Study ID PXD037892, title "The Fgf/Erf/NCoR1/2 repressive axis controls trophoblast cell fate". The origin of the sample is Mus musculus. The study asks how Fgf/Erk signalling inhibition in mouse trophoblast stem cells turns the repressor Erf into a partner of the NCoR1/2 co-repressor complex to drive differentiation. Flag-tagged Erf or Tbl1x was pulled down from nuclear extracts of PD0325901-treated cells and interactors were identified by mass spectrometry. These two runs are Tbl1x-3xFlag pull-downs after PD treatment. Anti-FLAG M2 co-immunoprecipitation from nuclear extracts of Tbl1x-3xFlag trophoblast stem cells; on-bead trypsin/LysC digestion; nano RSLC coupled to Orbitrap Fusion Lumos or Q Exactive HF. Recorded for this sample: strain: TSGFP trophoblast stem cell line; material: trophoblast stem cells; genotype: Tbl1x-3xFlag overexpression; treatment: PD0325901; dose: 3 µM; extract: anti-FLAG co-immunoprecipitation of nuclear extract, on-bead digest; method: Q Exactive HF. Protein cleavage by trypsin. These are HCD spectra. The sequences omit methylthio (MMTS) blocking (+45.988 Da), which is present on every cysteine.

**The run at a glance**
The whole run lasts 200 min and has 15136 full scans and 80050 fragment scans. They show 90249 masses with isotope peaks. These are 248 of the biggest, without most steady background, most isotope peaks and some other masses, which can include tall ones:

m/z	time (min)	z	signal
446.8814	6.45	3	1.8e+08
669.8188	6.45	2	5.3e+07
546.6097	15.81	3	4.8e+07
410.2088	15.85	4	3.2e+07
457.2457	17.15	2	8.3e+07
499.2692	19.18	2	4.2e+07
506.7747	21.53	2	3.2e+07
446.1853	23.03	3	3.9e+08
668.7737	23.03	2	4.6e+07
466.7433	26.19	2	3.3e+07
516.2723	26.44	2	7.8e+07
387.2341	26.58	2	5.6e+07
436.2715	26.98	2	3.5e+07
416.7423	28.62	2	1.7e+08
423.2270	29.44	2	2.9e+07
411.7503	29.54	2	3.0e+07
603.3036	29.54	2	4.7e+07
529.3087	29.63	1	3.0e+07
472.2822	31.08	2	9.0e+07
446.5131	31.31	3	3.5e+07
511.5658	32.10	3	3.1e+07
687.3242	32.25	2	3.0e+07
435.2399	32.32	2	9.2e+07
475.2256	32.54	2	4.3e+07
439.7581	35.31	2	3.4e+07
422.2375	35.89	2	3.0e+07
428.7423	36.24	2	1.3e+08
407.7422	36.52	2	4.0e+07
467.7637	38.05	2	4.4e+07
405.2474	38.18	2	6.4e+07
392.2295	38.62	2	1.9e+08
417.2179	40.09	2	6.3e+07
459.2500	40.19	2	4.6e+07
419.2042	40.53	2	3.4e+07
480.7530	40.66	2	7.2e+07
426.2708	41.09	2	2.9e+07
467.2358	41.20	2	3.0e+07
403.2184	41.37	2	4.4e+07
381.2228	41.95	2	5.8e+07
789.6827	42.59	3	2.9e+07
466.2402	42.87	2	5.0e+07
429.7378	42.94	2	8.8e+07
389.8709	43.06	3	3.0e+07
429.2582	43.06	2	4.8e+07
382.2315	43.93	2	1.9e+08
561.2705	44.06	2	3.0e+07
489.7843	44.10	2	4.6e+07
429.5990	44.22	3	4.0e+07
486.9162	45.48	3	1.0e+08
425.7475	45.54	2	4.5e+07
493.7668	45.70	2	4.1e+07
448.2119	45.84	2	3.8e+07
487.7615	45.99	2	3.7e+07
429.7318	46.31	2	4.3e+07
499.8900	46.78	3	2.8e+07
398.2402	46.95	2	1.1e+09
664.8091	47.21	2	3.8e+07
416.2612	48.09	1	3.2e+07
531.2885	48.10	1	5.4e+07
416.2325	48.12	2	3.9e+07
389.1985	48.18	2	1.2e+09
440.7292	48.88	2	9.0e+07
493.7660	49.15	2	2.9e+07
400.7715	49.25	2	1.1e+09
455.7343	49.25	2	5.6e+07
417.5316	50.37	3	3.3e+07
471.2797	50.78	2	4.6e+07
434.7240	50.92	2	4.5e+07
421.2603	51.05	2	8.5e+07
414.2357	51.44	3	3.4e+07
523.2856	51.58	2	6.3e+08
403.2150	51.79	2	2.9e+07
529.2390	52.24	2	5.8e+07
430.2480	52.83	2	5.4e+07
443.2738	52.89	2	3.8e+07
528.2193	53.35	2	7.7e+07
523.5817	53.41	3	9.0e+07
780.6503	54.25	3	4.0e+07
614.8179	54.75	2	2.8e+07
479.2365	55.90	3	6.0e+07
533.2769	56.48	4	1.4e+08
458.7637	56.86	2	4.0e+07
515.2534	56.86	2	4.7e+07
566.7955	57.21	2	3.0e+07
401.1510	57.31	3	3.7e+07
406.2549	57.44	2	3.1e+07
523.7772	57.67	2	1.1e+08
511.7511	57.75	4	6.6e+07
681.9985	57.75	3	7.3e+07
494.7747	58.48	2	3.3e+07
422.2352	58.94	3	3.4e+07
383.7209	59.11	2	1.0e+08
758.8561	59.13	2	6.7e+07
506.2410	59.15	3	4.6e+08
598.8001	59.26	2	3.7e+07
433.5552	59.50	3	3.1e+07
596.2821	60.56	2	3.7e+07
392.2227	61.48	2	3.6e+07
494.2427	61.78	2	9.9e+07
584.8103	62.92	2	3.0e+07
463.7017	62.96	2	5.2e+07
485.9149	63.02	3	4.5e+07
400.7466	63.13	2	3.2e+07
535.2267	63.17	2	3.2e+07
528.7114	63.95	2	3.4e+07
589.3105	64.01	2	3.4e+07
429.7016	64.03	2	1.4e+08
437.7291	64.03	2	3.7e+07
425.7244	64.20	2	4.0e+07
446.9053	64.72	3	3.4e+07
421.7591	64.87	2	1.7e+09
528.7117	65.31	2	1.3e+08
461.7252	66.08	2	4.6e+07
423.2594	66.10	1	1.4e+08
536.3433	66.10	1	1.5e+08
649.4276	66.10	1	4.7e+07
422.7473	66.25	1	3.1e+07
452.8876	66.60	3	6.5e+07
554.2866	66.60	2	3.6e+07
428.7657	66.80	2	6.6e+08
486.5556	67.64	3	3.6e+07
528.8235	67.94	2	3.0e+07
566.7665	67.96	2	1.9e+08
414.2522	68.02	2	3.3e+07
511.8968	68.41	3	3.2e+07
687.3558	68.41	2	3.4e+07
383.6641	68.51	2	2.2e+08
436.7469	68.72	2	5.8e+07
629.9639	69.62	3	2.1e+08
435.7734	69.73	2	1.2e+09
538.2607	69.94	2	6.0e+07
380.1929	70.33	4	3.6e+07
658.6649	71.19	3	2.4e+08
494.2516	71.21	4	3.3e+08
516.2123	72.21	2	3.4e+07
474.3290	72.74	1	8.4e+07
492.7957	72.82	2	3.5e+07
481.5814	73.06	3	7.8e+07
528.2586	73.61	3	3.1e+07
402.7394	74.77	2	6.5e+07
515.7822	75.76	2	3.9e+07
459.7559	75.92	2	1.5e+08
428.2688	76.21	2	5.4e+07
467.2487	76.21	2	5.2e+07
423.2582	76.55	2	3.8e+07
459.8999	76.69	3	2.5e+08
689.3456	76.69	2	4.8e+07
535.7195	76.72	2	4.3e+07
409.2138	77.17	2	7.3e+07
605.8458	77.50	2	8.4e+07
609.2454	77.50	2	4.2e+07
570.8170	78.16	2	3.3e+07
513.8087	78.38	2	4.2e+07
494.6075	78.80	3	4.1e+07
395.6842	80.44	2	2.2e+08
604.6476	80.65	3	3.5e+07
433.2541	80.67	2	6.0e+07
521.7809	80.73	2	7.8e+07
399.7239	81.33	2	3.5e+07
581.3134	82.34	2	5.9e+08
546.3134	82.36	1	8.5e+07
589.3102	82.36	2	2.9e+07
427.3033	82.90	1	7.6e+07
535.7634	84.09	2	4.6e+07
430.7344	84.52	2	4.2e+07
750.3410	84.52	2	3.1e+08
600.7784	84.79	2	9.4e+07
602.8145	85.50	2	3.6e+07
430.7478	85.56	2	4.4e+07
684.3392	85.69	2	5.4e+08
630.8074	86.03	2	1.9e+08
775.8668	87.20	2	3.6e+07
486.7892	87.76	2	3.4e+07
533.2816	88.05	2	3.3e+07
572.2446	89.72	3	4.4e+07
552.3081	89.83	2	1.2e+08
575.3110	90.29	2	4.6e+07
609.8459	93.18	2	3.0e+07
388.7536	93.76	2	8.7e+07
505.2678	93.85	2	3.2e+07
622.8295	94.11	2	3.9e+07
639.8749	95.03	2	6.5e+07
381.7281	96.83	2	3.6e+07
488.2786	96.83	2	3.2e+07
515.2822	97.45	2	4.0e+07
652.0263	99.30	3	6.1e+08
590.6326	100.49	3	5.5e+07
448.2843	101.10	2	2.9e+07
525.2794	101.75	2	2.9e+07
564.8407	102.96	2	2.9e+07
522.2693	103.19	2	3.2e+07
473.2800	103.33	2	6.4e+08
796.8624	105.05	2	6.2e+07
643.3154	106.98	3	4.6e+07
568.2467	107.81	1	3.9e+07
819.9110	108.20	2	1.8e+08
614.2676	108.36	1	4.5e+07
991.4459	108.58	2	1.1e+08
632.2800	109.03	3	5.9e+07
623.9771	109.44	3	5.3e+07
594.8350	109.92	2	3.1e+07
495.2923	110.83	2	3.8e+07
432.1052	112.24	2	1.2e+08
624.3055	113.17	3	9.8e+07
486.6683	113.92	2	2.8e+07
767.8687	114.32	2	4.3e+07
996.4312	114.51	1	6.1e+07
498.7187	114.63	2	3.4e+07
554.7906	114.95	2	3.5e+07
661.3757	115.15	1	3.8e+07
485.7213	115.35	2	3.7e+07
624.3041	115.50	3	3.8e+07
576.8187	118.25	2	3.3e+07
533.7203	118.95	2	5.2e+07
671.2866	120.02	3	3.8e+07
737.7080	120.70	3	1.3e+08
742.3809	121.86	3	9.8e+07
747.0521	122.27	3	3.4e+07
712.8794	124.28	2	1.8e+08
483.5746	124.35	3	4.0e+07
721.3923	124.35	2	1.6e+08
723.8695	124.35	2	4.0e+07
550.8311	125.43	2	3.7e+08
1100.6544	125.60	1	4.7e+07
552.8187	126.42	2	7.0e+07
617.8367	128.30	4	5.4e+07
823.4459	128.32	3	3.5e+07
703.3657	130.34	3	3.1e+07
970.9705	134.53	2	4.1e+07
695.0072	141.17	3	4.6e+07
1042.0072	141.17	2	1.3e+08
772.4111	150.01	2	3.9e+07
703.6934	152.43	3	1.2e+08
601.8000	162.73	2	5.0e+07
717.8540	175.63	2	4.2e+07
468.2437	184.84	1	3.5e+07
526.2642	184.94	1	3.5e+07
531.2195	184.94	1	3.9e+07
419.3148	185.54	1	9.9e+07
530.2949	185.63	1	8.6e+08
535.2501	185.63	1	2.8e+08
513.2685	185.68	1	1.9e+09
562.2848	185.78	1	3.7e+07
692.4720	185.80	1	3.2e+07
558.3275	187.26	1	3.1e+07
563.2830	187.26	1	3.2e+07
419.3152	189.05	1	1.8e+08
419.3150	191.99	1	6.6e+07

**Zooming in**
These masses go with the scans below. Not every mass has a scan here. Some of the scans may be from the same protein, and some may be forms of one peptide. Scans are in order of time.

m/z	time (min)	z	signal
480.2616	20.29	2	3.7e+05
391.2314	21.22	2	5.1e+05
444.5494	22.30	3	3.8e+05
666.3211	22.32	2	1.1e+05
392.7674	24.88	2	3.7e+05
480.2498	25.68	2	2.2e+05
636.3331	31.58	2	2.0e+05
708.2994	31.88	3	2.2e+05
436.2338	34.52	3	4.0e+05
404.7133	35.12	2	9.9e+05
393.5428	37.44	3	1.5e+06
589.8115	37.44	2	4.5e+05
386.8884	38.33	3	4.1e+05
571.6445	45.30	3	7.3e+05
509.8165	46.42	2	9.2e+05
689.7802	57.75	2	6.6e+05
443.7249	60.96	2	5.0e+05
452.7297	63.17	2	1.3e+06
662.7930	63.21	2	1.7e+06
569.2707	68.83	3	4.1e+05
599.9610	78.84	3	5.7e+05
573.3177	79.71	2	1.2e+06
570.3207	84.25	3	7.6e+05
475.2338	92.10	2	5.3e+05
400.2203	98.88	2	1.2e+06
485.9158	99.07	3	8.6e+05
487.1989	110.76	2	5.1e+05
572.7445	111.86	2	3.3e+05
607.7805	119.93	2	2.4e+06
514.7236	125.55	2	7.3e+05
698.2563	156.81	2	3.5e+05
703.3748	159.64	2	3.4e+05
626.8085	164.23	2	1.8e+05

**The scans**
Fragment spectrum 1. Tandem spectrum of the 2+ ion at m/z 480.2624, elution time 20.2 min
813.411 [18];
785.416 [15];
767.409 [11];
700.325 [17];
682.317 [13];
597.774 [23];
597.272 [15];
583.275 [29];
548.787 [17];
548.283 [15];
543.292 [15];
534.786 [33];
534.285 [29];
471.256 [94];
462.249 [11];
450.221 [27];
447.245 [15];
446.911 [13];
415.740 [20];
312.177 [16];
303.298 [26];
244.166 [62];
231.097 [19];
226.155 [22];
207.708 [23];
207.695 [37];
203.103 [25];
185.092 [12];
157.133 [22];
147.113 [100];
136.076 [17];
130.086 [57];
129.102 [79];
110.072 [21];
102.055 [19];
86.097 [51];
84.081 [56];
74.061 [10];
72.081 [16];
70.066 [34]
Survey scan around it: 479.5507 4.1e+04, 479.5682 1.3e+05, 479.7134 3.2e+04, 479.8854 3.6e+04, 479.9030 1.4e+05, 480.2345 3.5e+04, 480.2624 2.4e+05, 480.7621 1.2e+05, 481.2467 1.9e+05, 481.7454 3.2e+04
Assignments: 147.113 (y1 +K); 415.740 (y7^2+); 231.097 (b2 +ET); 700.325 (b6); 813.411 (b7 +I); 129.102 (y1-H2O); 130.086 (y1-NH3); 682.317 (b6-H2O); 102.055 (a1); 203.103 (a2); 785.416 (a7); 471.256 (parent-H2O^2+); 185.092 (int(PS)); 70.066 (imm P); 74.061 (imm T); 84.081 (imm K-NH3); 86.097 (imm L/I)
First choice: ETERPSIK (95%)

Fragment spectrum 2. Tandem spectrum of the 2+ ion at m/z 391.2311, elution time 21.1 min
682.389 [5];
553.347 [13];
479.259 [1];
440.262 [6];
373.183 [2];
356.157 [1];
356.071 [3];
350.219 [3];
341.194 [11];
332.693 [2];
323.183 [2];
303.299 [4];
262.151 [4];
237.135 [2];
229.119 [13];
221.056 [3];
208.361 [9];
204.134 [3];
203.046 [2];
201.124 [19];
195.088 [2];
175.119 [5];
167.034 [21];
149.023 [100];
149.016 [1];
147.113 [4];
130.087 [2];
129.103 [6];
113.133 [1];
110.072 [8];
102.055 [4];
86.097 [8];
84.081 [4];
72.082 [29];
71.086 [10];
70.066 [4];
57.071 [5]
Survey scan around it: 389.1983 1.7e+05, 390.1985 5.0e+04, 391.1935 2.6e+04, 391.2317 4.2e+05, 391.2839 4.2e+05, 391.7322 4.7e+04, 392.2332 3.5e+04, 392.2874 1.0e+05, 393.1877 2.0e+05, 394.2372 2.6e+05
Assignments: 147.113 (y1 +K); 204.134 (y2 +G); 341.194 (y3 +H); 440.262 (y4 +V); 553.347 (y5 +L); 682.389 (y6 +E); 229.119 (b2 +VE); 129.103 (y1-H2O); 130.087 (y1-NH3); 323.183 (y3-H2O); 332.693 (y6-H2O^2+); 201.124 (a2); 350.219 (int(LVH)); 479.259 (int(ELVH)); 72.082 (imm V); 84.081 (imm K-NH3); 86.097 (imm L/I); 102.055 (imm E); 110.072 (imm H)
First choice: VELVHGK (99%)

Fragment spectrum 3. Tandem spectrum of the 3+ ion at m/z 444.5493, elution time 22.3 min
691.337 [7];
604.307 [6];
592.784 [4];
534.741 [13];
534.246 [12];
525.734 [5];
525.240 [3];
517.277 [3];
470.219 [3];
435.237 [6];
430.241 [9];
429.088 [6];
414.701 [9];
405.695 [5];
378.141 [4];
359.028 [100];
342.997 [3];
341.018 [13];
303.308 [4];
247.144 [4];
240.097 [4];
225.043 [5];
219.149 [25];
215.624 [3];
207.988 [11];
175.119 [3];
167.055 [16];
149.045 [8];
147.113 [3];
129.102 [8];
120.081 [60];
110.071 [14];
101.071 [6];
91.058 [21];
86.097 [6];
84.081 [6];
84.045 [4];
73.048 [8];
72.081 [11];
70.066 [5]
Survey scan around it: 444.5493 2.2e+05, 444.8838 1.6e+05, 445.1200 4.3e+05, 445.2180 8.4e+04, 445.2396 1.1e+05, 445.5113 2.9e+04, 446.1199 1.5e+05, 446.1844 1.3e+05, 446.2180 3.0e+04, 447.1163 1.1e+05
Assignments: 175.119 (y1 +R); 430.241 (y4 +PGT); 215.624 (y4^2+); 517.277 (y5 +S); 604.307 (y6 +S); 691.337 (y7 +S); 414.701 (y8^2+ +H); 592.784 (y11^2+ +VQE); 247.144 (b2 +FV); 405.695 (y8-H2O^2+); 470.219 (y9-H2O^2+); 534.246 (y10-H2O^2+); 534.741 (y10-NH3^2+); 219.149 (a2); 70.066 (imm P); 72.081 (imm V); 84.045 (imm E-H2O); 101.071 (imm Q); 110.071 (imm H); 120.081 (imm F)
First choice: FVQEHSSSPGTR (99%)

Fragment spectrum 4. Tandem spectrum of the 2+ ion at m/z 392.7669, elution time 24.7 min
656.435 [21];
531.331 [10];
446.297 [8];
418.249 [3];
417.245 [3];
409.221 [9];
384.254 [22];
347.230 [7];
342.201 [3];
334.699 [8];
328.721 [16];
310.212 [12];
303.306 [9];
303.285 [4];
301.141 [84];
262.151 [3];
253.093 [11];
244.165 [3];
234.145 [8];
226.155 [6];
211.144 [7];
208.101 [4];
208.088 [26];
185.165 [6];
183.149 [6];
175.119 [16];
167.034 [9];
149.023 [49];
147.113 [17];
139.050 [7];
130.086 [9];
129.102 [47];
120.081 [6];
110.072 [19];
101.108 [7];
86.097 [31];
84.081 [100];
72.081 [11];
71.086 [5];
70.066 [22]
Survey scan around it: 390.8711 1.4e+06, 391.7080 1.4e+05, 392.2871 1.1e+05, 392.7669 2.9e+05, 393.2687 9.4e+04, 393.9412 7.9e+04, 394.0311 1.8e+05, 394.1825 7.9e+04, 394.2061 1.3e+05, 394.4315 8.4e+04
Assignments: 147.113 (y1 +K); 234.145 (y2 +S); 347.230 (y3 +L); 446.297 (y4 +V); 656.435 (y6 +PL); 328.721 (y6^2+); 226.155 (b2 +KP); 129.102 (y1-H2O); 130.086 (y1-NH3); 211.144 (b4-NH3^2+); 101.108 (a1); 384.254 (parent-NH3^2+); 310.212 (int(PLV)); 70.066 (imm P); 72.081 (imm V); 84.081 (imm K-NH3); 86.097 (imm L/I)
First choice: KPLVLSK (99%)

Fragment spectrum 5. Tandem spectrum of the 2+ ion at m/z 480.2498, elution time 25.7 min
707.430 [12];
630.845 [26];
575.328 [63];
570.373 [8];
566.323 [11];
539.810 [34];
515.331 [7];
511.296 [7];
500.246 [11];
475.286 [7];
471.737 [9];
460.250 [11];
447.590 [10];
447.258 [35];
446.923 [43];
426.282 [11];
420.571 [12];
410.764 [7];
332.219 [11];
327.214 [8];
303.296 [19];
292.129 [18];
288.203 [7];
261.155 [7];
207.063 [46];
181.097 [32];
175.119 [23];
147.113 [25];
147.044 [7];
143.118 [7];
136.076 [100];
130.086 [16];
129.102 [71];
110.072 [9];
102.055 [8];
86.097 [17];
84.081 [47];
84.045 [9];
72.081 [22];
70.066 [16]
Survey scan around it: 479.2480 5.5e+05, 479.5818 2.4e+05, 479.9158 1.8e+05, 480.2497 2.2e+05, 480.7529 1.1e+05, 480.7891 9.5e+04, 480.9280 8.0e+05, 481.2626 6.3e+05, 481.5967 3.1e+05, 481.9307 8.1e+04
Assignments: 175.119 (y1 +R); 460.250 (y4 +EGV); 500.246 (b6); 471.737 (parent-NH3^2+); 72.081 (imm V); 84.045 (imm E-H2O); 102.055 (imm E)
First choice: AAQTGAEGVR (50%); else KQENQANK (5%); else other (45%)

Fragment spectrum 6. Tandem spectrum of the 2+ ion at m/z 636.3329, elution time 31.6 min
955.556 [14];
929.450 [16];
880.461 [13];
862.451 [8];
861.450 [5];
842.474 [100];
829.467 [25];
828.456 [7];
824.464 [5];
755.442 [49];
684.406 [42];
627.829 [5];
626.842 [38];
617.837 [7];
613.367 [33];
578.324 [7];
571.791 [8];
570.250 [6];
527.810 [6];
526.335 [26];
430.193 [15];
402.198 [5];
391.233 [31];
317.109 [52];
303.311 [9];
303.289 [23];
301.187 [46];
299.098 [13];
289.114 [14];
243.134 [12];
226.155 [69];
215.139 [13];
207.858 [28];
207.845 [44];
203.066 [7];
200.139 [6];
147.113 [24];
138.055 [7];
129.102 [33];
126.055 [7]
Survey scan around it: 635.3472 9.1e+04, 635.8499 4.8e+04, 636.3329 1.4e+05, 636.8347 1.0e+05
Assignments: 147.113 (y1 +K); 301.187 (y3 +PG); 526.335 (y5 +PK); 613.367 (y6 +S); 684.406 (y7 +A); 755.442 (y8 +A); 842.474 (y9 +S); 955.556 (y10 +L); 203.066 (b2 +DS); 317.109 (b3 +N); 430.193 (b4 +L); 129.102 (y1-H2O); 824.464 (y9-H2O); 299.098 (b3-H2O); 570.250 (b6-H2O); 289.114 (a3); 402.198 (a4); 226.155 (int(PK))
First choice: DSNLSAASPKPGK (99%)

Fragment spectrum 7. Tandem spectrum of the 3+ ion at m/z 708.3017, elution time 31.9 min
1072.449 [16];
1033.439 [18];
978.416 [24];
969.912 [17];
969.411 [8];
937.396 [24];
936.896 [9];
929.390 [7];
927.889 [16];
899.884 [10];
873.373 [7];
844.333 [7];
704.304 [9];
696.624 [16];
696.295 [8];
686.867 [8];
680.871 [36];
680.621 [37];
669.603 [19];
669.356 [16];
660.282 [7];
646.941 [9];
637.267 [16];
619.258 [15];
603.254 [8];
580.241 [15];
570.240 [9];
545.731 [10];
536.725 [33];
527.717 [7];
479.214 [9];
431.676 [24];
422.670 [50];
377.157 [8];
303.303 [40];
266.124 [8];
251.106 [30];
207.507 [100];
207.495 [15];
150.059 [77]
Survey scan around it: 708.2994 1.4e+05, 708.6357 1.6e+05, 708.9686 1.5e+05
Assignments: 150.059 (y1 +M); 251.106 (y2 +T); 603.254 (y6); 704.304 (y7 +T); 1033.439 (y10 +SNQ); 660.282 (b5); 431.676 (b7^2+ +SD); 545.731 (b9^2+ +LD); 936.896 (b17^2+); 377.157 (b3-H2O); 844.333 (b7-H2O); 422.670 (b7-H2O^2+); 479.214 (b8-H2O^2+); 1072.449 (b9-H2O); 536.725 (b9-H2O^2+); 580.241 (b10-H2O^2+); 637.267 (b11-H2O^2+); 927.889 (b17-H2O^2+); 978.416 (b18-H2O^2+); 266.124 (int(QH))
First choice: EQHQHSDLDSNQTHSAGTM (90%)

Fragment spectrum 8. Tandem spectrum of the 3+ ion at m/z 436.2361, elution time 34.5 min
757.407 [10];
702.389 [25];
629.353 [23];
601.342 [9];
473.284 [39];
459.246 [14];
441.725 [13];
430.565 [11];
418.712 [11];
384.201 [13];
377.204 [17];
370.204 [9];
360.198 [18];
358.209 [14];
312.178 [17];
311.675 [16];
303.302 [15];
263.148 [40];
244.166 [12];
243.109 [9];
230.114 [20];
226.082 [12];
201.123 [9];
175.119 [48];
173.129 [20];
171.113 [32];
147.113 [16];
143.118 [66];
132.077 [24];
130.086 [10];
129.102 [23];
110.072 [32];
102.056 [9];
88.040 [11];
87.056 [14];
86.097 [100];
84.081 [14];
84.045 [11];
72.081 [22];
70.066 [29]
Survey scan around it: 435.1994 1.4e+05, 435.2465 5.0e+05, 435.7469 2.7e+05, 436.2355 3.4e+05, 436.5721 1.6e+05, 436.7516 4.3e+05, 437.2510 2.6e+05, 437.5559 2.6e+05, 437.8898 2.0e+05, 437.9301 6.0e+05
Assignments: 175.119 (y1 +R); 312.178 (y2 +H); 384.201 (y9^3+); 263.148 (b4^2+); 377.204 (b6^2+ +LD); 441.725 (b7^2+ +E); 430.565 (parent-NH3^3+); 70.066 (imm P); 84.045 (imm E-H2O); 86.097 (imm L/I); 88.040 (imm D); 102.056 (imm E); 110.072 (imm H)
First choice: RRPDLDEIHR (99%)

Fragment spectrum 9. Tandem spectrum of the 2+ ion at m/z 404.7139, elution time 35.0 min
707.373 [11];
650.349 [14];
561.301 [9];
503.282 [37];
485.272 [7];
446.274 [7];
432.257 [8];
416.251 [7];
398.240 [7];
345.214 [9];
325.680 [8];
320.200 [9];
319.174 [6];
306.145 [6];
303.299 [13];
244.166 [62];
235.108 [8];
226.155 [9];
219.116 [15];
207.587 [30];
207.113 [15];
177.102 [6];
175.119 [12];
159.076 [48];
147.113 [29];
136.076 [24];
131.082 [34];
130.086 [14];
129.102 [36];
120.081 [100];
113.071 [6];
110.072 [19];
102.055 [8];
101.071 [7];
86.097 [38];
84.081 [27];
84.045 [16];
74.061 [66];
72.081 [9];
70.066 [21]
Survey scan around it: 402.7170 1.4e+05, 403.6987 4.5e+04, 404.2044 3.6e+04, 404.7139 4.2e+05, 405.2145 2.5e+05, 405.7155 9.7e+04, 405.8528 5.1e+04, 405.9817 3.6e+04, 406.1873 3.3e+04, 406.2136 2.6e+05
Assignments: 147.113 (y1 +K); 244.166 (y2 +P); 345.214 (y3 +T); 416.251 (y4 +A); 503.282 (y5 +S); 650.349 (y6 +F); 325.680 (y6^2+); 707.373 (y7 +G); 159.076 (b2 +TG); 306.145 (b3 +F); 129.102 (y1-H2O); 130.086 (y1-NH3); 226.155 (y2-H2O); 398.240 (y4-H2O); 485.272 (y5-H2O); 74.061 (a1); 131.082 (a2); 207.113 (int(FS-CO)); 235.108 (int(FS)); 70.066 (imm P); 84.081 (imm K-NH3); 120.081 (imm F)
First choice: TGFSATPK (99%)

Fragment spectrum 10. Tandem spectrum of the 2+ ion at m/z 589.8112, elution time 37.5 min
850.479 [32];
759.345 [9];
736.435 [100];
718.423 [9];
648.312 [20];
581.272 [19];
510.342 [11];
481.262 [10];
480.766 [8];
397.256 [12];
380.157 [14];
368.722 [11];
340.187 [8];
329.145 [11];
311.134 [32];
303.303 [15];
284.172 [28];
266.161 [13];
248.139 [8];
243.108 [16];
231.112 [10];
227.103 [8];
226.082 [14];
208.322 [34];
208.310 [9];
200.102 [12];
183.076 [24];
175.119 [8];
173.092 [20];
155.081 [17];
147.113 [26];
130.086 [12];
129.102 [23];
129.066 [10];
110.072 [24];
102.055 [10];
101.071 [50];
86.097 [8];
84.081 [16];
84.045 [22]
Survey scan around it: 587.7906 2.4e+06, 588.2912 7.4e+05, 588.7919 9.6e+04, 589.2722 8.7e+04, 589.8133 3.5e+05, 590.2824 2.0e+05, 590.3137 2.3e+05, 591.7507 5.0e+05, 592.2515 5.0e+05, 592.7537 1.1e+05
Assignments: 147.113 (y1 +K); 284.172 (y2 +H); 397.256 (y3 +L); 510.342 (y4 +L); 736.435 (y6 +PE); 368.722 (y6^2+); 850.479 (y7 +N); 329.145 (b3 +EAQ); 129.102 (y1-H2O); 130.086 (y1-NH3); 266.161 (y2-H2O); 718.423 (y6-H2O); 480.766 (y8-H2O^2+); 481.262 (y8-NH3^2+); 183.076 (b2-H2O); 311.134 (b3-H2O); 102.055 (a1); 173.092 (a2); 200.102 (int(AQ)); 227.103 (int(PE)); 243.108 (int(QN)); 340.187 (int(PEL)); 84.045 (imm E-H2O); 84.081 (imm K-NH3); 86.097 (imm L/I); 101.071 (imm Q); 110.072 (imm H)
First choice: EAQNPELLHK (99%)

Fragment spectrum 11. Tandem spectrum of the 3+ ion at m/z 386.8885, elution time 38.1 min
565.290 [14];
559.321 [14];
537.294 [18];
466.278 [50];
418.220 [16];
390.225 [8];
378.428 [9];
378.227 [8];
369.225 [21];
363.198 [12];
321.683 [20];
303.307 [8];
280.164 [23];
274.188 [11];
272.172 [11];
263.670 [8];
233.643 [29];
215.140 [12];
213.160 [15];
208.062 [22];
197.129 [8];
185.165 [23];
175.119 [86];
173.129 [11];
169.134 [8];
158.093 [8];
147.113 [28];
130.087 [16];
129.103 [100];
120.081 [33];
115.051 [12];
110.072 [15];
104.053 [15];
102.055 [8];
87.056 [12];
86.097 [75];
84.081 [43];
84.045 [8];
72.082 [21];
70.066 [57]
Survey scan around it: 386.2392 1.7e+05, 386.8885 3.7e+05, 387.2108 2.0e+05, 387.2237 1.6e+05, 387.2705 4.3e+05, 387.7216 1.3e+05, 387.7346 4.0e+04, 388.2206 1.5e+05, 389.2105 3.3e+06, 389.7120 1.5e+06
Assignments: 175.119 (y1 +R); 272.172 (y2 +P); 369.225 (y3 +P); 466.278 (y4 +P); 233.643 (y4^2+); 418.220 (b3 +RNF); 565.290 (b4 +F); 158.093 (y1-NH3); 390.225 (a3); 537.294 (a4); 70.066 (imm P); 84.081 (imm K-NH3); 87.056 (imm N); 120.081 (imm F)
First choice: RNFFKPPPR (99%)

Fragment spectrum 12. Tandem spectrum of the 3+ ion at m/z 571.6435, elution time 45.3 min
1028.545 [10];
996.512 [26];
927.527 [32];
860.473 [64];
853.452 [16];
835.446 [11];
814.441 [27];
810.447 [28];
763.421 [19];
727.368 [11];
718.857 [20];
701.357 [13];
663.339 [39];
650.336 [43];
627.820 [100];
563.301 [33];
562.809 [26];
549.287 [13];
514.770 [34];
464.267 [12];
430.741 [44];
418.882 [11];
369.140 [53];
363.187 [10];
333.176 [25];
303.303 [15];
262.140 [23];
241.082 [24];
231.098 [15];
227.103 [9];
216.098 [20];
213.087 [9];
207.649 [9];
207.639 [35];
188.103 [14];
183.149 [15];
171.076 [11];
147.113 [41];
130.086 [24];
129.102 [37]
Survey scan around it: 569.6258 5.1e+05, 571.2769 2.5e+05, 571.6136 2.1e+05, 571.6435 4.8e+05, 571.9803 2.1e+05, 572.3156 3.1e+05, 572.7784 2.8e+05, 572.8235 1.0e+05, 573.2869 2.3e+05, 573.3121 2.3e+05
Assignments: 147.113 (y1 +K); 262.140 (y2 +D); 363.187 (y3 +T); 549.287 (y5 +SV); 650.336 (y6 +T); 763.421 (y7 +L); 860.473 (y8 +P); 430.741 (y8^2+); 853.452 (b8); 129.102 (y1-H2O); 130.086 (y1-NH3); 835.446 (b8-H2O)
First choice: KHQTVASTPLTSVTDK (90%)

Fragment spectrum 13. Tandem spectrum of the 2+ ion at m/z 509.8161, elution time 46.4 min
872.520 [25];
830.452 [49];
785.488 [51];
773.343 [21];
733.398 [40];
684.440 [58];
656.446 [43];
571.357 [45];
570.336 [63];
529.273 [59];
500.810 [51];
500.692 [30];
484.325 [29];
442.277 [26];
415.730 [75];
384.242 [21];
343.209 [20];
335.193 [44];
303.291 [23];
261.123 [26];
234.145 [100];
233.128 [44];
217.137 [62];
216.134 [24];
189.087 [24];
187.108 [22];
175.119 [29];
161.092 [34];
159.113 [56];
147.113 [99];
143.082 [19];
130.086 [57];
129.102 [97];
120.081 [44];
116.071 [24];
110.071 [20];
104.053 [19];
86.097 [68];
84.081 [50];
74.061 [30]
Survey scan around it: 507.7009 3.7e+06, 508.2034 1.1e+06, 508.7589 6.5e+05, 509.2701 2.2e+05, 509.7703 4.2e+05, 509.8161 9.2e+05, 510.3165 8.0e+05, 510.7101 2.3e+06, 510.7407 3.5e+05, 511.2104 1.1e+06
Assignments: 147.113 (y1 +K); 234.145 (y2 +S); 335.193 (y3 +T); 484.325 (b4); 571.357 (b5 +S); 684.440 (b6 +I); 785.488 (b7 +T); 872.520 (b8 +S); 129.102 (y1-H2O); 130.086 (y1-NH3); 216.134 (y2-H2O); 384.242 (b7-H2O^2+); 656.446 (a6); 500.810 (parent-H2O^2+); 74.061 (imm T); 84.081 (imm K-NH3); 86.097 (imm L/I)
First choice: RLLTSITSK (99%)

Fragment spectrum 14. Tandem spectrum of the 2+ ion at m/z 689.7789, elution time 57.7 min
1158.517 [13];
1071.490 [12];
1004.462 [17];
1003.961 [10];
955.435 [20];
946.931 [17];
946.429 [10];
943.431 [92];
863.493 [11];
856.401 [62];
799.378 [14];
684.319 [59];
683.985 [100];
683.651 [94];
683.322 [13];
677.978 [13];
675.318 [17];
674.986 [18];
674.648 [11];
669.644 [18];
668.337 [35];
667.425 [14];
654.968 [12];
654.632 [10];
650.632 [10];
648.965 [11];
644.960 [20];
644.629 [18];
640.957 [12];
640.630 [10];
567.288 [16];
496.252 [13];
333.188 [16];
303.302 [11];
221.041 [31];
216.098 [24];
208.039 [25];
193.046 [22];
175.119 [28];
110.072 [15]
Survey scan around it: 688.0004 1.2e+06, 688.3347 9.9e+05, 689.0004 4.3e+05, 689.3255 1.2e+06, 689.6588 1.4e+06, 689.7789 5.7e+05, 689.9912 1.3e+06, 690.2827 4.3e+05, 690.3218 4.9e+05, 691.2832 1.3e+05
Assignments: 175.119 (y1 +R); 333.188 (y3 +GT); 496.252 (y4 +Y); 567.288 (y5 +A); 668.337 (y6 +T); 799.378 (y7 +M); 856.401 (y8 +G); 943.431 (y9 +S); 1071.490 (y10 +Q); 1158.517 (y11 +S); 221.041 (b2 +CA); 193.046 (a2)
First choice: CASQSGMTAYGTR (99%)

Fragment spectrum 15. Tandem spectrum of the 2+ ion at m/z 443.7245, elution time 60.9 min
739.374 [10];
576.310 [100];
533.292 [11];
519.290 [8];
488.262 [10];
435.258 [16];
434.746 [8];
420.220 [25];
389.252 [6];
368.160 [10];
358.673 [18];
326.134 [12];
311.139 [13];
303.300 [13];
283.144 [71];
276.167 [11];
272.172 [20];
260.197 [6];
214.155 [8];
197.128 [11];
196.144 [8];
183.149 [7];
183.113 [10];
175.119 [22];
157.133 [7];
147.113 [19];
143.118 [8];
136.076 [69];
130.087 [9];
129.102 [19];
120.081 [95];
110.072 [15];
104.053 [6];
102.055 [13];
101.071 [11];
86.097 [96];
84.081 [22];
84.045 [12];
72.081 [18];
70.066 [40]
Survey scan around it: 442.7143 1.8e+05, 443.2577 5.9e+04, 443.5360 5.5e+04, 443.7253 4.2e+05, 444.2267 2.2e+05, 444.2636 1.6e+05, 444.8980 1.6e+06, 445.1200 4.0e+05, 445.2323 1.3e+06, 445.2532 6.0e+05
Assignments: 175.119 (y1 +R); 420.220 (y4 +TGS); 519.290 (y5 +V); 576.310 (y6 +G); 739.374 (y7 +Y); 311.139 (b2 +FY); 368.160 (b3 +G); 283.144 (a2); 72.081 (imm V); 120.081 (imm F); 136.076 (imm Y)
First choice: FYGVTGSR (99%)

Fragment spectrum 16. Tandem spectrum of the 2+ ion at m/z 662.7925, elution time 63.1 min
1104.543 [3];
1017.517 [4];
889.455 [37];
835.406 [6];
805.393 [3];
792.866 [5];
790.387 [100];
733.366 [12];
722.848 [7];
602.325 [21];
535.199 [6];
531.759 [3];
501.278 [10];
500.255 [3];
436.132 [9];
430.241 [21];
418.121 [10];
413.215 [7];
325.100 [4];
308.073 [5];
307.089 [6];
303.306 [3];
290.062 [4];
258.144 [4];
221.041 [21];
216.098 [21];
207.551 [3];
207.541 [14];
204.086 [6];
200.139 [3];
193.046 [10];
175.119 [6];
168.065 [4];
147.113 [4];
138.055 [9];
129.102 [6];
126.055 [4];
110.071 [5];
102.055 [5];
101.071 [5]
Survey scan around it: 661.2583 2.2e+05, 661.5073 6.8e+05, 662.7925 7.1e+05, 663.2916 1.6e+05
Assignments: 175.119 (y1 +R); 430.241 (y4 +PGT); 501.278 (y5 +A); 602.325 (y6 +T); 733.366 (y7 +M); 790.387 (y8 +G); 889.455 (y9 +V); 1017.517 (y10 +Q); 1104.543 (y11 +S); 221.041 (b2 +CA); 308.073 (b3 +S); 436.132 (b4 +Q); 535.199 (b5 +V); 413.215 (y4-NH3); 500.255 (y10-H2O^2+); 290.062 (b3-H2O); 418.121 (b4-H2O); 193.046 (a2); 216.098 (int(SQ)); 101.071 (imm Q)
First choice: CASQVGMTAPGTR (99%)

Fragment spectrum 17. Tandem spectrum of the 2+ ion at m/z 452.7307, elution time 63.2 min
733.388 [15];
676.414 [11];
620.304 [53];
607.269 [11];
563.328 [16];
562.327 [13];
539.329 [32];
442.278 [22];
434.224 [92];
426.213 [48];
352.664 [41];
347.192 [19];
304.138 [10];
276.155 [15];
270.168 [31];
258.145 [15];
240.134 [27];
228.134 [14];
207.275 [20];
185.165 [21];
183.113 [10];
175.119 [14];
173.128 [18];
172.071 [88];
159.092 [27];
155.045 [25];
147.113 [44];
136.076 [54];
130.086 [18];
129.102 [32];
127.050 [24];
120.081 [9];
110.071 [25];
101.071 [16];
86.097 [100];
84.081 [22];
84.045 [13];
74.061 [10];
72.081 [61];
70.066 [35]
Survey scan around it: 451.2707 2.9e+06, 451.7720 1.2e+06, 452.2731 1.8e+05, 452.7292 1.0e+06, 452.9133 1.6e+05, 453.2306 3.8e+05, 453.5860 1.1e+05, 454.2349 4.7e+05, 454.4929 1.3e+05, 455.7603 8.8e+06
Assignments: 147.113 (y1 +K); 276.155 (y2 +E); 347.192 (y3 +A); 434.224 (y4 +S); 620.304 (y5 +W); 733.388 (y6 +L); 172.071 (b2 +GN); 129.102 (y1-H2O); 130.086 (y1-NH3); 258.145 (y2-H2O); 155.045 (b2-NH3); 228.134 (int(NL)); 84.045 (imm E-H2O); 84.081 (imm K-NH3); 86.097 (imm L/I); 159.092 (imm W)
First choice: GNLWSAEK (99%)

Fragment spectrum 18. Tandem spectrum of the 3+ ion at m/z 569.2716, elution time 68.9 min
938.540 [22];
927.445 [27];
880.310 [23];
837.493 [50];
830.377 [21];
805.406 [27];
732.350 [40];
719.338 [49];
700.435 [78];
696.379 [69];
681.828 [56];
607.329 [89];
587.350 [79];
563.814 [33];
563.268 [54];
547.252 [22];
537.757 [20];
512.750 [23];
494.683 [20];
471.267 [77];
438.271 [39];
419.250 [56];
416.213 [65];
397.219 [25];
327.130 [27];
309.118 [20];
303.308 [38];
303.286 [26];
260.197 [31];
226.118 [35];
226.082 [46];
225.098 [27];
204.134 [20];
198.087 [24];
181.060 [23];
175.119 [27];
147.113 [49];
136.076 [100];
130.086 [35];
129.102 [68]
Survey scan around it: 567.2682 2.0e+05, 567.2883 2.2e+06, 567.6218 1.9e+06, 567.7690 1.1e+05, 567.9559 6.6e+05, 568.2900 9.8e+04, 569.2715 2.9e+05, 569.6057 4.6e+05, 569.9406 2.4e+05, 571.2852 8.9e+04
Assignments: 147.113 (y1 +K); 260.197 (y2 +L); 587.350 (y5 +AQQ); 700.435 (y6 +L); 837.493 (y7 +H); 419.250 (y7^2+); 938.540 (y8 +T); 563.814 (y10^2+ +ST); 607.329 (y11^2+ +S); 681.828 (y12^2+ +C); 732.350 (y13^2+ +T); 129.102 (y1-H2O); 130.086 (y1-NH3); 225.098 (b2-H2O); 226.082 (b2-NH3); 327.130 (b3-NH3); 494.683 (b9-H2O^2+); 563.268 (parent-H2O^3+)
First choice: QNTCSSTTHLAQQLK (99%)

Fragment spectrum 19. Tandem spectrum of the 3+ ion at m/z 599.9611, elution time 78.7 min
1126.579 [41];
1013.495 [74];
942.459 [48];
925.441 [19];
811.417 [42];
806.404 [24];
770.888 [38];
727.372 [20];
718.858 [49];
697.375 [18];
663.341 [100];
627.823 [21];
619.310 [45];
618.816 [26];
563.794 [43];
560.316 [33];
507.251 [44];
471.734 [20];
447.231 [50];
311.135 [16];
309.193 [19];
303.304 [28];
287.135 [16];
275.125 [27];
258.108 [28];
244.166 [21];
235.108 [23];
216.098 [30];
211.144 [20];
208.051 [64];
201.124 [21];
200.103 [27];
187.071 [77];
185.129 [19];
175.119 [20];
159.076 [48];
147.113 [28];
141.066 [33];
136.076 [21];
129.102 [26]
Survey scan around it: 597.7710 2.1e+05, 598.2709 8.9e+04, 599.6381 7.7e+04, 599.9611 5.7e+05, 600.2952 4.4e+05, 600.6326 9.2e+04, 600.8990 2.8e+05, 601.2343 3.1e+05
Assignments: 175.119 (y1 +R); 447.231 (y4 +SGQ); 560.316 (y5 +L); 697.375 (y6 +H); 811.417 (y7 +N); 942.459 (y8 +M); 471.734 (y8^2+); 1013.495 (y9 +A); 507.251 (y9^2+); 1126.579 (y10 +L); 563.794 (y10^2+); 627.823 (y11^2+ +Q); 663.341 (y12^2+ +A); 727.372 (y13^2+ +Q); 770.888 (y14^2+ +S); 806.404 (y15^2+ +A); 187.071 (b2 +AD); 258.108 (b3 +A); 618.816 (y11-H2O^2+); 619.310 (y11-NH3^2+); 718.858 (y13-NH3^2+); 159.076 (a2); 185.129 (int(LA)); 200.103 (int(QA)); 201.124 (int(LS)); 216.098 (int(SQ)); 287.135 (int(ASQ))
First choice: ADASQAQLAMNHLSGQR (99%)

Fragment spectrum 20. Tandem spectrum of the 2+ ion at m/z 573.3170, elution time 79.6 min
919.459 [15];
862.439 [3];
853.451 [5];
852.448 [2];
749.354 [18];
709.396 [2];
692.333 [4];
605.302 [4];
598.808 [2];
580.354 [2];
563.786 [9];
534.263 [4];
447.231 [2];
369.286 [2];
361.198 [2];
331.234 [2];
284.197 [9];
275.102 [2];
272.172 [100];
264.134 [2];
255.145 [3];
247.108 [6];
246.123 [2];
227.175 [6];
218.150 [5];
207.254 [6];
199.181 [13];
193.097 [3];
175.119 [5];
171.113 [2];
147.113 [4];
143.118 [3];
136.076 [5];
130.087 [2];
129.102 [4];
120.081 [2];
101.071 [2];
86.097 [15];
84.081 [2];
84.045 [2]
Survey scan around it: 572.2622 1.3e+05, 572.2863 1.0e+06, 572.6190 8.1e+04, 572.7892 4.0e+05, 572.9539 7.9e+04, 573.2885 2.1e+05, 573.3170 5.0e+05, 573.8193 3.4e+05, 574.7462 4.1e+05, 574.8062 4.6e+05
Assignments: 175.119 (y1 +R); 447.231 (y5); 534.263 (y6 +S); 605.302 (y7 +A); 692.333 (y8 +S); 749.354 (y9 +G); 862.439 (y10 +L); 919.459 (y11 +G); 227.175 (b2 +LL); 284.197 (b3 +G); 199.181 (a2); 86.097 (imm L/I)
First choice: LLGLGSASGSAGR (99%)

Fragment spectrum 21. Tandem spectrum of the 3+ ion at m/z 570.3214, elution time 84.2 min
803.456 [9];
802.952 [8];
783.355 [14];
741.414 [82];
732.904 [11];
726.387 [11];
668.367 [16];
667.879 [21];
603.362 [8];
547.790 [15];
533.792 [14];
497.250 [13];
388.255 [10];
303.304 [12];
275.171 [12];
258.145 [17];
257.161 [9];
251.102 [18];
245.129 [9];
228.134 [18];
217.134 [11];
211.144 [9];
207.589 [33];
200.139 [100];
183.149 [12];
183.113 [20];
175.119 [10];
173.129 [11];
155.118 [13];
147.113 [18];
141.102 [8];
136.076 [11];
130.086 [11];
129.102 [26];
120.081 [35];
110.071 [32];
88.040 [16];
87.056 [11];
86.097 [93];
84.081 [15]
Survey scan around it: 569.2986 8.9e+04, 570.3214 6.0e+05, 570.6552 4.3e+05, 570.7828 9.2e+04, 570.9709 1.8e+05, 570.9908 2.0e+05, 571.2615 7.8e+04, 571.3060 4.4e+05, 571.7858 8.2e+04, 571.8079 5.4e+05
Assignments: 147.113 (y1 +K); 275.171 (y2 +Q); 388.255 (y3 +L); 726.387 (y6 +NSH); 603.362 (y10^2+); 667.879 (y11^2+ +E); 741.414 (y12^2+ +F); 228.134 (b2 +NL); 129.102 (y1-H2O); 130.086 (y1-NH3); 257.161 (y2-H2O); 258.145 (y2-NH3); 732.904 (y12-NH3^2+); 87.056 (a1); 200.139 (a2); 183.149 (int(PL-CO)); 211.144 (int(PL)); 84.081 (imm K-NH3); 86.097 (imm L/I); 110.071 (imm H); 120.081 (imm F)
First choice: NLFERPLLNSHLQK (99%)

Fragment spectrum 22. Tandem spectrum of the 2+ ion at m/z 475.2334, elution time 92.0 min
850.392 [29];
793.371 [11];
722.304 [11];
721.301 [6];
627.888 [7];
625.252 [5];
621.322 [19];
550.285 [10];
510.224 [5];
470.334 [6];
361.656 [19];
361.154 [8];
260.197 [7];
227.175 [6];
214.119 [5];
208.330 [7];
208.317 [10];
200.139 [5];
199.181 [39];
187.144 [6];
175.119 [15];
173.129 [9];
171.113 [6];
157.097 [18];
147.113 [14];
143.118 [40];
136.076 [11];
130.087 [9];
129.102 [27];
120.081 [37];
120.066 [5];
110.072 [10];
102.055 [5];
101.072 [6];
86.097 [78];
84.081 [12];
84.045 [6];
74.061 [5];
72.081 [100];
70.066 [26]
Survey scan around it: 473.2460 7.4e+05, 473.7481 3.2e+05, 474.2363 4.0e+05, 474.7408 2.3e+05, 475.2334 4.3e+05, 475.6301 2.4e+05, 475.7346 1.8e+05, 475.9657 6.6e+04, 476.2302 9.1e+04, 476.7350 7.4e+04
Assignments: 175.119 (y1 +R); 550.285 (y4 +CLL); 621.322 (y5 +A); 793.371 (y7 +GD); 850.392 (y8 +G); 157.097 (b2 +VG); 214.119 (b3 +G); 129.102 (a2); 199.181 (int(LL-CO)); 227.175 (int(LL)); 72.081 (imm V); 86.097 (imm L/I)
First choice: VGGDACLLR (99%)

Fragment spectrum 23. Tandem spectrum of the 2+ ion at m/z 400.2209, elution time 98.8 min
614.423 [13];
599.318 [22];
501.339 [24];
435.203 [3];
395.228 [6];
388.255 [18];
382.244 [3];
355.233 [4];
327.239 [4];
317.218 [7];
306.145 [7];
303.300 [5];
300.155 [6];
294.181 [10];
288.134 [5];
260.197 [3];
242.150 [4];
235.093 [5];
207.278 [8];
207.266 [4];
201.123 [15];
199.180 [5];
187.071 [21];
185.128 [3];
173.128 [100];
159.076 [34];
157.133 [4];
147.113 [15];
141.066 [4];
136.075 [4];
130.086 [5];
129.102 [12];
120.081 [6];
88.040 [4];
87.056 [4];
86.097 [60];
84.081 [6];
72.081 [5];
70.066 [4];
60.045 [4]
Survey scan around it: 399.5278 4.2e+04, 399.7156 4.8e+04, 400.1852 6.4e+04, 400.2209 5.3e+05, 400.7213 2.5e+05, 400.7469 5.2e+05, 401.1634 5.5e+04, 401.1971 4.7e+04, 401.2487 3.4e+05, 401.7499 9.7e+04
Assignments: 147.113 (y1 +K); 294.181 (y2 +F); 395.228 (y3 +T); 599.318 (y5 +GF); 201.123 (b2 +SL); 129.102 (y1-H2O); 130.086 (y1-NH3); 60.045 (a1); 173.128 (a2); 288.134 (int(GFT-H2O)); 306.145 (int(GFT)); 84.081 (imm K-NH3); 86.097 (imm L/I); 120.081 (imm F)
First choice: SLGFTFK (98%)

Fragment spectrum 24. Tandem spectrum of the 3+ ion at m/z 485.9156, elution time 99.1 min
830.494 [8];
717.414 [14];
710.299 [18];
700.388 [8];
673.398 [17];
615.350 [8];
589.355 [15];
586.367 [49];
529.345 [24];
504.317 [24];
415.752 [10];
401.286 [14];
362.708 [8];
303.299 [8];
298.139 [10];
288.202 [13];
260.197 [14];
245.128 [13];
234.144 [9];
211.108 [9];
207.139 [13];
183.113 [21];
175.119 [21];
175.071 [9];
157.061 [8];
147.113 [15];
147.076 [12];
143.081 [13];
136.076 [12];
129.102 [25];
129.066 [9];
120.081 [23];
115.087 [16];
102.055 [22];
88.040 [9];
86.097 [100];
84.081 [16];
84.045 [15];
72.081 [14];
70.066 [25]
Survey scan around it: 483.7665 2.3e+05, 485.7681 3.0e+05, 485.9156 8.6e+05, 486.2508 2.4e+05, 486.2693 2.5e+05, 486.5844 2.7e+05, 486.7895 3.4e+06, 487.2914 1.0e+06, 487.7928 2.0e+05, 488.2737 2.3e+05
Assignments: 147.113 (y1 +K); 260.197 (y2 +L); 504.317 (y4 +PF); 298.139 (b5^2+); 710.299 (b6 +D); 129.102 (y1-H2O); 615.350 (y5-H2O); 70.066 (imm P); 84.045 (imm E-H2O); 84.081 (imm K-NH3); 86.097 (imm L/I); 88.040 (imm D); 102.055 (imm E); 120.081 (imm F); 136.076 (imm Y)
First choice: KYSDTDIEPFLK (90%)

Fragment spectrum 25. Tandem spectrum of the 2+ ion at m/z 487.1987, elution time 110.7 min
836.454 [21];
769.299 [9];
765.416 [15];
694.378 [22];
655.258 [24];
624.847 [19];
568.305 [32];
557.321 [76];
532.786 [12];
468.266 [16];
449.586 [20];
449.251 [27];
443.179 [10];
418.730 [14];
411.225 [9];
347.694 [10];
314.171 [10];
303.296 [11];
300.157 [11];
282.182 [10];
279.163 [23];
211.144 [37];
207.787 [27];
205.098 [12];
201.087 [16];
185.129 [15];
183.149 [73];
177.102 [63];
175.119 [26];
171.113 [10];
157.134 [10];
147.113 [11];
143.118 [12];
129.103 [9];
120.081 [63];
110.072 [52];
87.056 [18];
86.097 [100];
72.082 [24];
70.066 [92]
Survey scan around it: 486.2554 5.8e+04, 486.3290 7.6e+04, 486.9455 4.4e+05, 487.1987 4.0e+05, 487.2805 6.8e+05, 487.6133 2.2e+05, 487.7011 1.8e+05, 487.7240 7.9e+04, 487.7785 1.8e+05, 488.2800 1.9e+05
Assignments: 147.113 (y1 +K); 443.179 (y3 +FC); 655.258 (y5 +PD); 769.299 (y6 +N); 205.098 (b2 +GF); 129.103 (y1-H2O); 177.102 (a2); 70.066 (imm P); 87.056 (imm N); 120.081 (imm F)
First choice: GFNPDFCK (95%)
Probable second peptide in the scan: LPLAEVAAHPWVR (3+, m/z 486.94): 175.119 (y1); 211.144 (b2); 557.321 (y4); 694.378 (y5); 765.416 (y6); 836.454 (y7)

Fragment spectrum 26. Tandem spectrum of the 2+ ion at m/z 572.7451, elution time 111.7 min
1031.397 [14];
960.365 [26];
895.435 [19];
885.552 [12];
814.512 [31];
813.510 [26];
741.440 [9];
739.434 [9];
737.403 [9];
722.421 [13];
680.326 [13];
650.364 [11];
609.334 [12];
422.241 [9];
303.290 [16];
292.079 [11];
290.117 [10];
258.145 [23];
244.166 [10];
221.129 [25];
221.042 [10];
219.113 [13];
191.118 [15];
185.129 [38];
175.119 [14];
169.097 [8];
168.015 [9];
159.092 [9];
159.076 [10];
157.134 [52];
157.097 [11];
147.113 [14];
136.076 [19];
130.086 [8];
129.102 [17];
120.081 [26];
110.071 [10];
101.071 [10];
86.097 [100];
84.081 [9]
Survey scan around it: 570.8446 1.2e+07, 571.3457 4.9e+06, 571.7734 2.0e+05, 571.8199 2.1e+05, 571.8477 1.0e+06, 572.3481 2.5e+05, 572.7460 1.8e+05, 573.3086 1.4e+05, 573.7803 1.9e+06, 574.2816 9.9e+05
Assignments: 147.113 (y1 +K); 422.241 (y3 +FQ); 680.326 (y5 +EE); 960.365 (y7 +CM); 1031.397 (y8 +A); 185.129 (b2 +LA); 129.102 (y1-H2O); 130.086 (y1-NH3); 258.145 (y2-NH3); 157.134 (a2); 221.042 (int(AC)); 84.081 (imm K-NH3); 86.097 (imm L/I); 101.071 (imm Q); 120.081 (imm F)
First choice: LACMEEFQK (99%)

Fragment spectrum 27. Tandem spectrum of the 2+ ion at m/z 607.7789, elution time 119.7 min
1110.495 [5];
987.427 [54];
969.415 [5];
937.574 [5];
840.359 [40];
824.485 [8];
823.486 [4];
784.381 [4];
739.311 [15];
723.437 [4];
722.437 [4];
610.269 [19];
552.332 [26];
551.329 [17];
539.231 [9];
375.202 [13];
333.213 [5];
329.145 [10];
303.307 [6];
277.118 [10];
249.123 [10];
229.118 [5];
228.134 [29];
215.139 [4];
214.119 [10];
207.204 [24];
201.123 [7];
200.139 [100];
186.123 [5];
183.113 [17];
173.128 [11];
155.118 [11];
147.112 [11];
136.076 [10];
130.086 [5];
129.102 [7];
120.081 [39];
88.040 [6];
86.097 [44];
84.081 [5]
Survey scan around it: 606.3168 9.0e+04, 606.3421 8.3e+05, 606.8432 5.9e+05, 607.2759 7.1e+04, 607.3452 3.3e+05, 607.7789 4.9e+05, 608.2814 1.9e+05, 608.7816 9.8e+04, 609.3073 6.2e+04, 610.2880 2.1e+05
Assignments: 147.112 (y1 +K); 333.213 (y3 +SV); 539.231 (y5 +GC); 610.269 (y6 +A); 739.311 (y7 +E); 840.359 (y8 +T); 987.427 (y9 +F); 228.134 (b2 +NL); 375.202 (b3 +F); 129.102 (y1-H2O); 130.086 (y1-NH3); 969.415 (y9-H2O); 200.139 (a2); 249.123 (int(FT)); 84.081 (imm K-NH3); 86.097 (imm L/I); 120.081 (imm F)
First choice: NLFTEAGCSVK (99%)

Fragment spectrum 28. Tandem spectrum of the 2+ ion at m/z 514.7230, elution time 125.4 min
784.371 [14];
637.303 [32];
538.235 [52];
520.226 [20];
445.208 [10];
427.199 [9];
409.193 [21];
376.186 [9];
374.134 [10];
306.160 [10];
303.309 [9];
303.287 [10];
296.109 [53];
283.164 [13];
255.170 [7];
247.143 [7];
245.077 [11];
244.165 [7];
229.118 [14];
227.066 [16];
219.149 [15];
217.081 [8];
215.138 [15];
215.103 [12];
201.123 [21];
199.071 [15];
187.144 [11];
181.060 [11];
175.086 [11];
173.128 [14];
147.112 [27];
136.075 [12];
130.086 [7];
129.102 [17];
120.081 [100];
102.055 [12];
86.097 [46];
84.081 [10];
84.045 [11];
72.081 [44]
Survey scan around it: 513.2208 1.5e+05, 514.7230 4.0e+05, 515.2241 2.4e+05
Assignments: 147.112 (y1 +K); 296.109 (y2 +C); 409.193 (y3 +I); 538.235 (y4 +E); 637.303 (y5 +V); 784.371 (y6 +F); 245.077 (b2 +ED); 129.102 (y1-H2O); 130.086 (y1-NH3); 520.226 (y4-H2O); 227.066 (b2-H2O); 374.134 (b3-H2O); 102.055 (a1); 217.081 (a2); 201.123 (int(VE-CO)); 219.149 (int(FV-CO)); 229.118 (int(VE)); 247.143 (int(FV)); 376.186 (int(FVE)); 72.081 (imm V); 84.045 (imm E-H2O); 84.081 (imm K-NH3); 86.097 (imm L/I); 120.081 (imm F)
First choice: EDFVEICK (99%)

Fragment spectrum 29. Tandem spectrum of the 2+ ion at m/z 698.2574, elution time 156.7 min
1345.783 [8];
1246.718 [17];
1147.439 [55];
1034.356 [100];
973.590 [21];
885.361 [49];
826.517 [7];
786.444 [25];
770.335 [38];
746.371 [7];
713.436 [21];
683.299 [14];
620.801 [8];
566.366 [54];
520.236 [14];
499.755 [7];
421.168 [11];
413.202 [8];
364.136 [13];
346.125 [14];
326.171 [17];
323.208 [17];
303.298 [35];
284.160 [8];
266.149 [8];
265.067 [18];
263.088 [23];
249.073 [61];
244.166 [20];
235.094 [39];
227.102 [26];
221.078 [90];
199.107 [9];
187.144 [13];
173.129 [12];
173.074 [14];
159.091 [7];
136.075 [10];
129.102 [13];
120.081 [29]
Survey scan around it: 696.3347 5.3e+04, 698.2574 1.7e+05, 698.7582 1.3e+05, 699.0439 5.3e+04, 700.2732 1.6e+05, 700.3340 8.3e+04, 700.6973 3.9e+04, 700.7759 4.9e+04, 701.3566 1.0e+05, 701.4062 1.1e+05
Assignments: 265.067 (y2 +PC); 421.168 (y3 +R); 520.236 (y4 +V); 683.299 (y5 +Y); 770.335 (y6 +S); 885.361 (y7 +D); 1034.356 (y8 +C); 1147.439 (y9 +I); 249.073 (b2 +CV); 221.078 (a2); 235.094 (int(IC-CO)); 263.088 (int(IC)); 136.075 (imm Y)
First choice: CVICDSYVRPC (99%)

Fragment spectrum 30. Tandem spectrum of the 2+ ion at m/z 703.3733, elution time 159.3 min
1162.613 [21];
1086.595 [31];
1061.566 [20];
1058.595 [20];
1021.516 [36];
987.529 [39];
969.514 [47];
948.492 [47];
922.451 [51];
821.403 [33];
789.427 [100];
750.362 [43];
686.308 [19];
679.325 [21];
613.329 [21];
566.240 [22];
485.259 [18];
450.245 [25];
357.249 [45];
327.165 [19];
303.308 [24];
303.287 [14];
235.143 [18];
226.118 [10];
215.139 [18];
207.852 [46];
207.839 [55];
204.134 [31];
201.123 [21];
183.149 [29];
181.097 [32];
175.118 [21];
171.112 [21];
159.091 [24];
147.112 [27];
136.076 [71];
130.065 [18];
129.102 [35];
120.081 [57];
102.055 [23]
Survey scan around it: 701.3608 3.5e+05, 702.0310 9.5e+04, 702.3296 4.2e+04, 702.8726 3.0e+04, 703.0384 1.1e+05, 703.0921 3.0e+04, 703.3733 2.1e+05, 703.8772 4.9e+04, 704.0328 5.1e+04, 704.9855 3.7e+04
Assignments: 147.112 (y1 +K); 357.249 (y3 +PL); 948.492 (y8); 1061.566 (y9 +L); 1162.613 (y10 +T); 129.102 (y1-H2O); 226.118 (b3-H2O); 327.165 (b4-H2O); 102.055 (imm E)
First choice: GSVTLSEICLPLK (90%)
Probable second peptide in the scan: RVLGFSEPTVVTAALNCVGK (3+, m/z 703.04): 204.134 (y2); 566.240 (y5); 679.325 (y6); 750.362 (y7); 789.427 (b7); 821.403 (y8); 922.451 (y9); 987.529 (b9); 1021.516 (y10); 1086.595 (b10)

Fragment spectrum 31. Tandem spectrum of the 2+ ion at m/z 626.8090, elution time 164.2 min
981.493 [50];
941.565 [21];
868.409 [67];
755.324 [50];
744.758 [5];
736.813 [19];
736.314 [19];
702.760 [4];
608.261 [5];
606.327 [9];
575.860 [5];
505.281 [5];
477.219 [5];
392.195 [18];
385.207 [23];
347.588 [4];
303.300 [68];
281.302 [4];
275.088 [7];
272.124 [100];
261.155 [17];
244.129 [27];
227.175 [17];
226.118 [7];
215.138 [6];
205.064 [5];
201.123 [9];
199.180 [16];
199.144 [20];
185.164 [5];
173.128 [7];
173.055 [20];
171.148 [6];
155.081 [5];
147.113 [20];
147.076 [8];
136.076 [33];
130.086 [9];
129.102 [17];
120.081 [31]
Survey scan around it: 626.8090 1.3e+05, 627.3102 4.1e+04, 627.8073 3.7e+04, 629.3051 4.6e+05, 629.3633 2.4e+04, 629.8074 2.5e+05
Assignments: 147.113 (y1 +K); 261.155 (y2 +N); 392.195 (y3 +M); 505.281 (y4 +L); 606.327 (y5 +T); 755.324 (y6 +C); 868.409 (y7 +L); 981.493 (y8 +I); 173.055 (b2 +DG); 272.124 (b3 +V); 385.207 (b4 +I); 129.102 (y1-H2O); 130.086 (y1-NH3); 244.129 (a3); 199.180 (int(IL-CO)); 215.138 (int(TL)); 227.175 (int(IL)); 477.219 (int(ILCT))
First choice: DGVILCTLMNK (99%)

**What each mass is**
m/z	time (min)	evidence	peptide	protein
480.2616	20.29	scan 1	ETERPSIK	Anln
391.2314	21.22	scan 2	VELVHGK	Ckap5
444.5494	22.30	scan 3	FVQEHSSSPGTR	Blm
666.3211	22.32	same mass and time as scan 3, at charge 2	FVQEHSSSPGTR	Blm
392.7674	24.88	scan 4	KPLVLSK	Sugp1
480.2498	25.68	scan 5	AAQTGAEGVR (uncertain)	-
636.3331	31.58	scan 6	DSNLSAASPKPGK	Anln
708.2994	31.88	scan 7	EQHQHSDLDSNQTHSAGTM	Ckap5
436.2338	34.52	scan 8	RRPDLDEIHR	Znf593
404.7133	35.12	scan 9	TGFSATPK	Blm
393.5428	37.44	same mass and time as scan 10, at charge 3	EAQNPELLHK	Anln
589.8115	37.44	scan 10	EAQNPELLHK	Anln
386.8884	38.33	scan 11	RNFFKPPPR	Blm
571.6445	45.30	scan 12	KHQTVASTPLTSVTDK	Anln
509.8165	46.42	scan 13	RLLTSITSK	Anln
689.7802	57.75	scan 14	CASQSGMTAYGTR	Cnn2
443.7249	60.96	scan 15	FYGVTGSR	Blm
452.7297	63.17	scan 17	GNLWSAEK	Anln
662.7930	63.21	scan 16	CASQVGMTAPGTR	Cnn2
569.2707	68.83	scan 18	QNTCSSTTHLAQQLK	Anln
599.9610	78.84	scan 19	ADASQAQLAMNHLSGQR	Ptbp3
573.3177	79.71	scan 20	LLGLGSASGSAGR	Mmtag2
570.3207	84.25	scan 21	NLFERPLLNSHLQK	Blm
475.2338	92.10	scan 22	VGGDACLLR	Fbxl19
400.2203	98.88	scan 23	SLGFTFK	Blm
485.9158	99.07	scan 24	KYSDTDIEPFLK	Ckap5
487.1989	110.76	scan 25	GFNPDFCK	Blm
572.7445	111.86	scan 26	LACMEEFQK	Ckap5
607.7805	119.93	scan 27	NLFTEAGCSVK	Ptbp3
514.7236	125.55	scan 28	EDFVEICK	Mmtag2
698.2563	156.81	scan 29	CVICDSYVRPC	Phf5a
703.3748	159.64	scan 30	GSVTLSEICLPLK	Anln
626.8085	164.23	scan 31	DGVILCTLMNK	Cnn2

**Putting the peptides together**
- Scans 1, 6, 10, 12, 13, 17, 18 and 30: 8 peptides of Anillin (Anln, Q8K298). These scans cover residues 306-315, 409-423, 440-447, 471-486, 630-642, 678-685, 799-811 and 906-914 of its 1121 residues.
- Scans 2, 7, 24 and 26: 4 peptides of Cytoskeleton-associated protein 5 (Ckap5, A2AGT5). These scans cover residues 497-503, 617-625, 1859-1870 and 1990-2008 of its 2032 residues.
- Scans 3, 9, 11, 15, 21, 23 and 25: 7 peptides of RecQ-like DNA helicase BLM (Blm, O88700). These scans cover residues 32-38, 187-195, 482-503, 1057-1064, 1095-1106 and 1372-1379 of its 1416 residues.
- Scans 14, 16 and 31: 3 peptides of Calponin-2 (Cnn2, Q08093). These scans cover residues 56-66, 175-187 and 215-227 of its 305 residues.
- Scans 19 and 27: 2 peptides of Polypyrimidine tract-binding protein 3 (Ptbp3, Q8BHD7). These scans cover residues 374-390 and 464-474 of its 523 residues.
- Scans 20 and 28: 2 peptides of Multiple myeloma tumor-associated protein 2 homolog (Mmtag2, Q99LX5). These scans cover residues 97-104 and 118-130 of its 260 residues.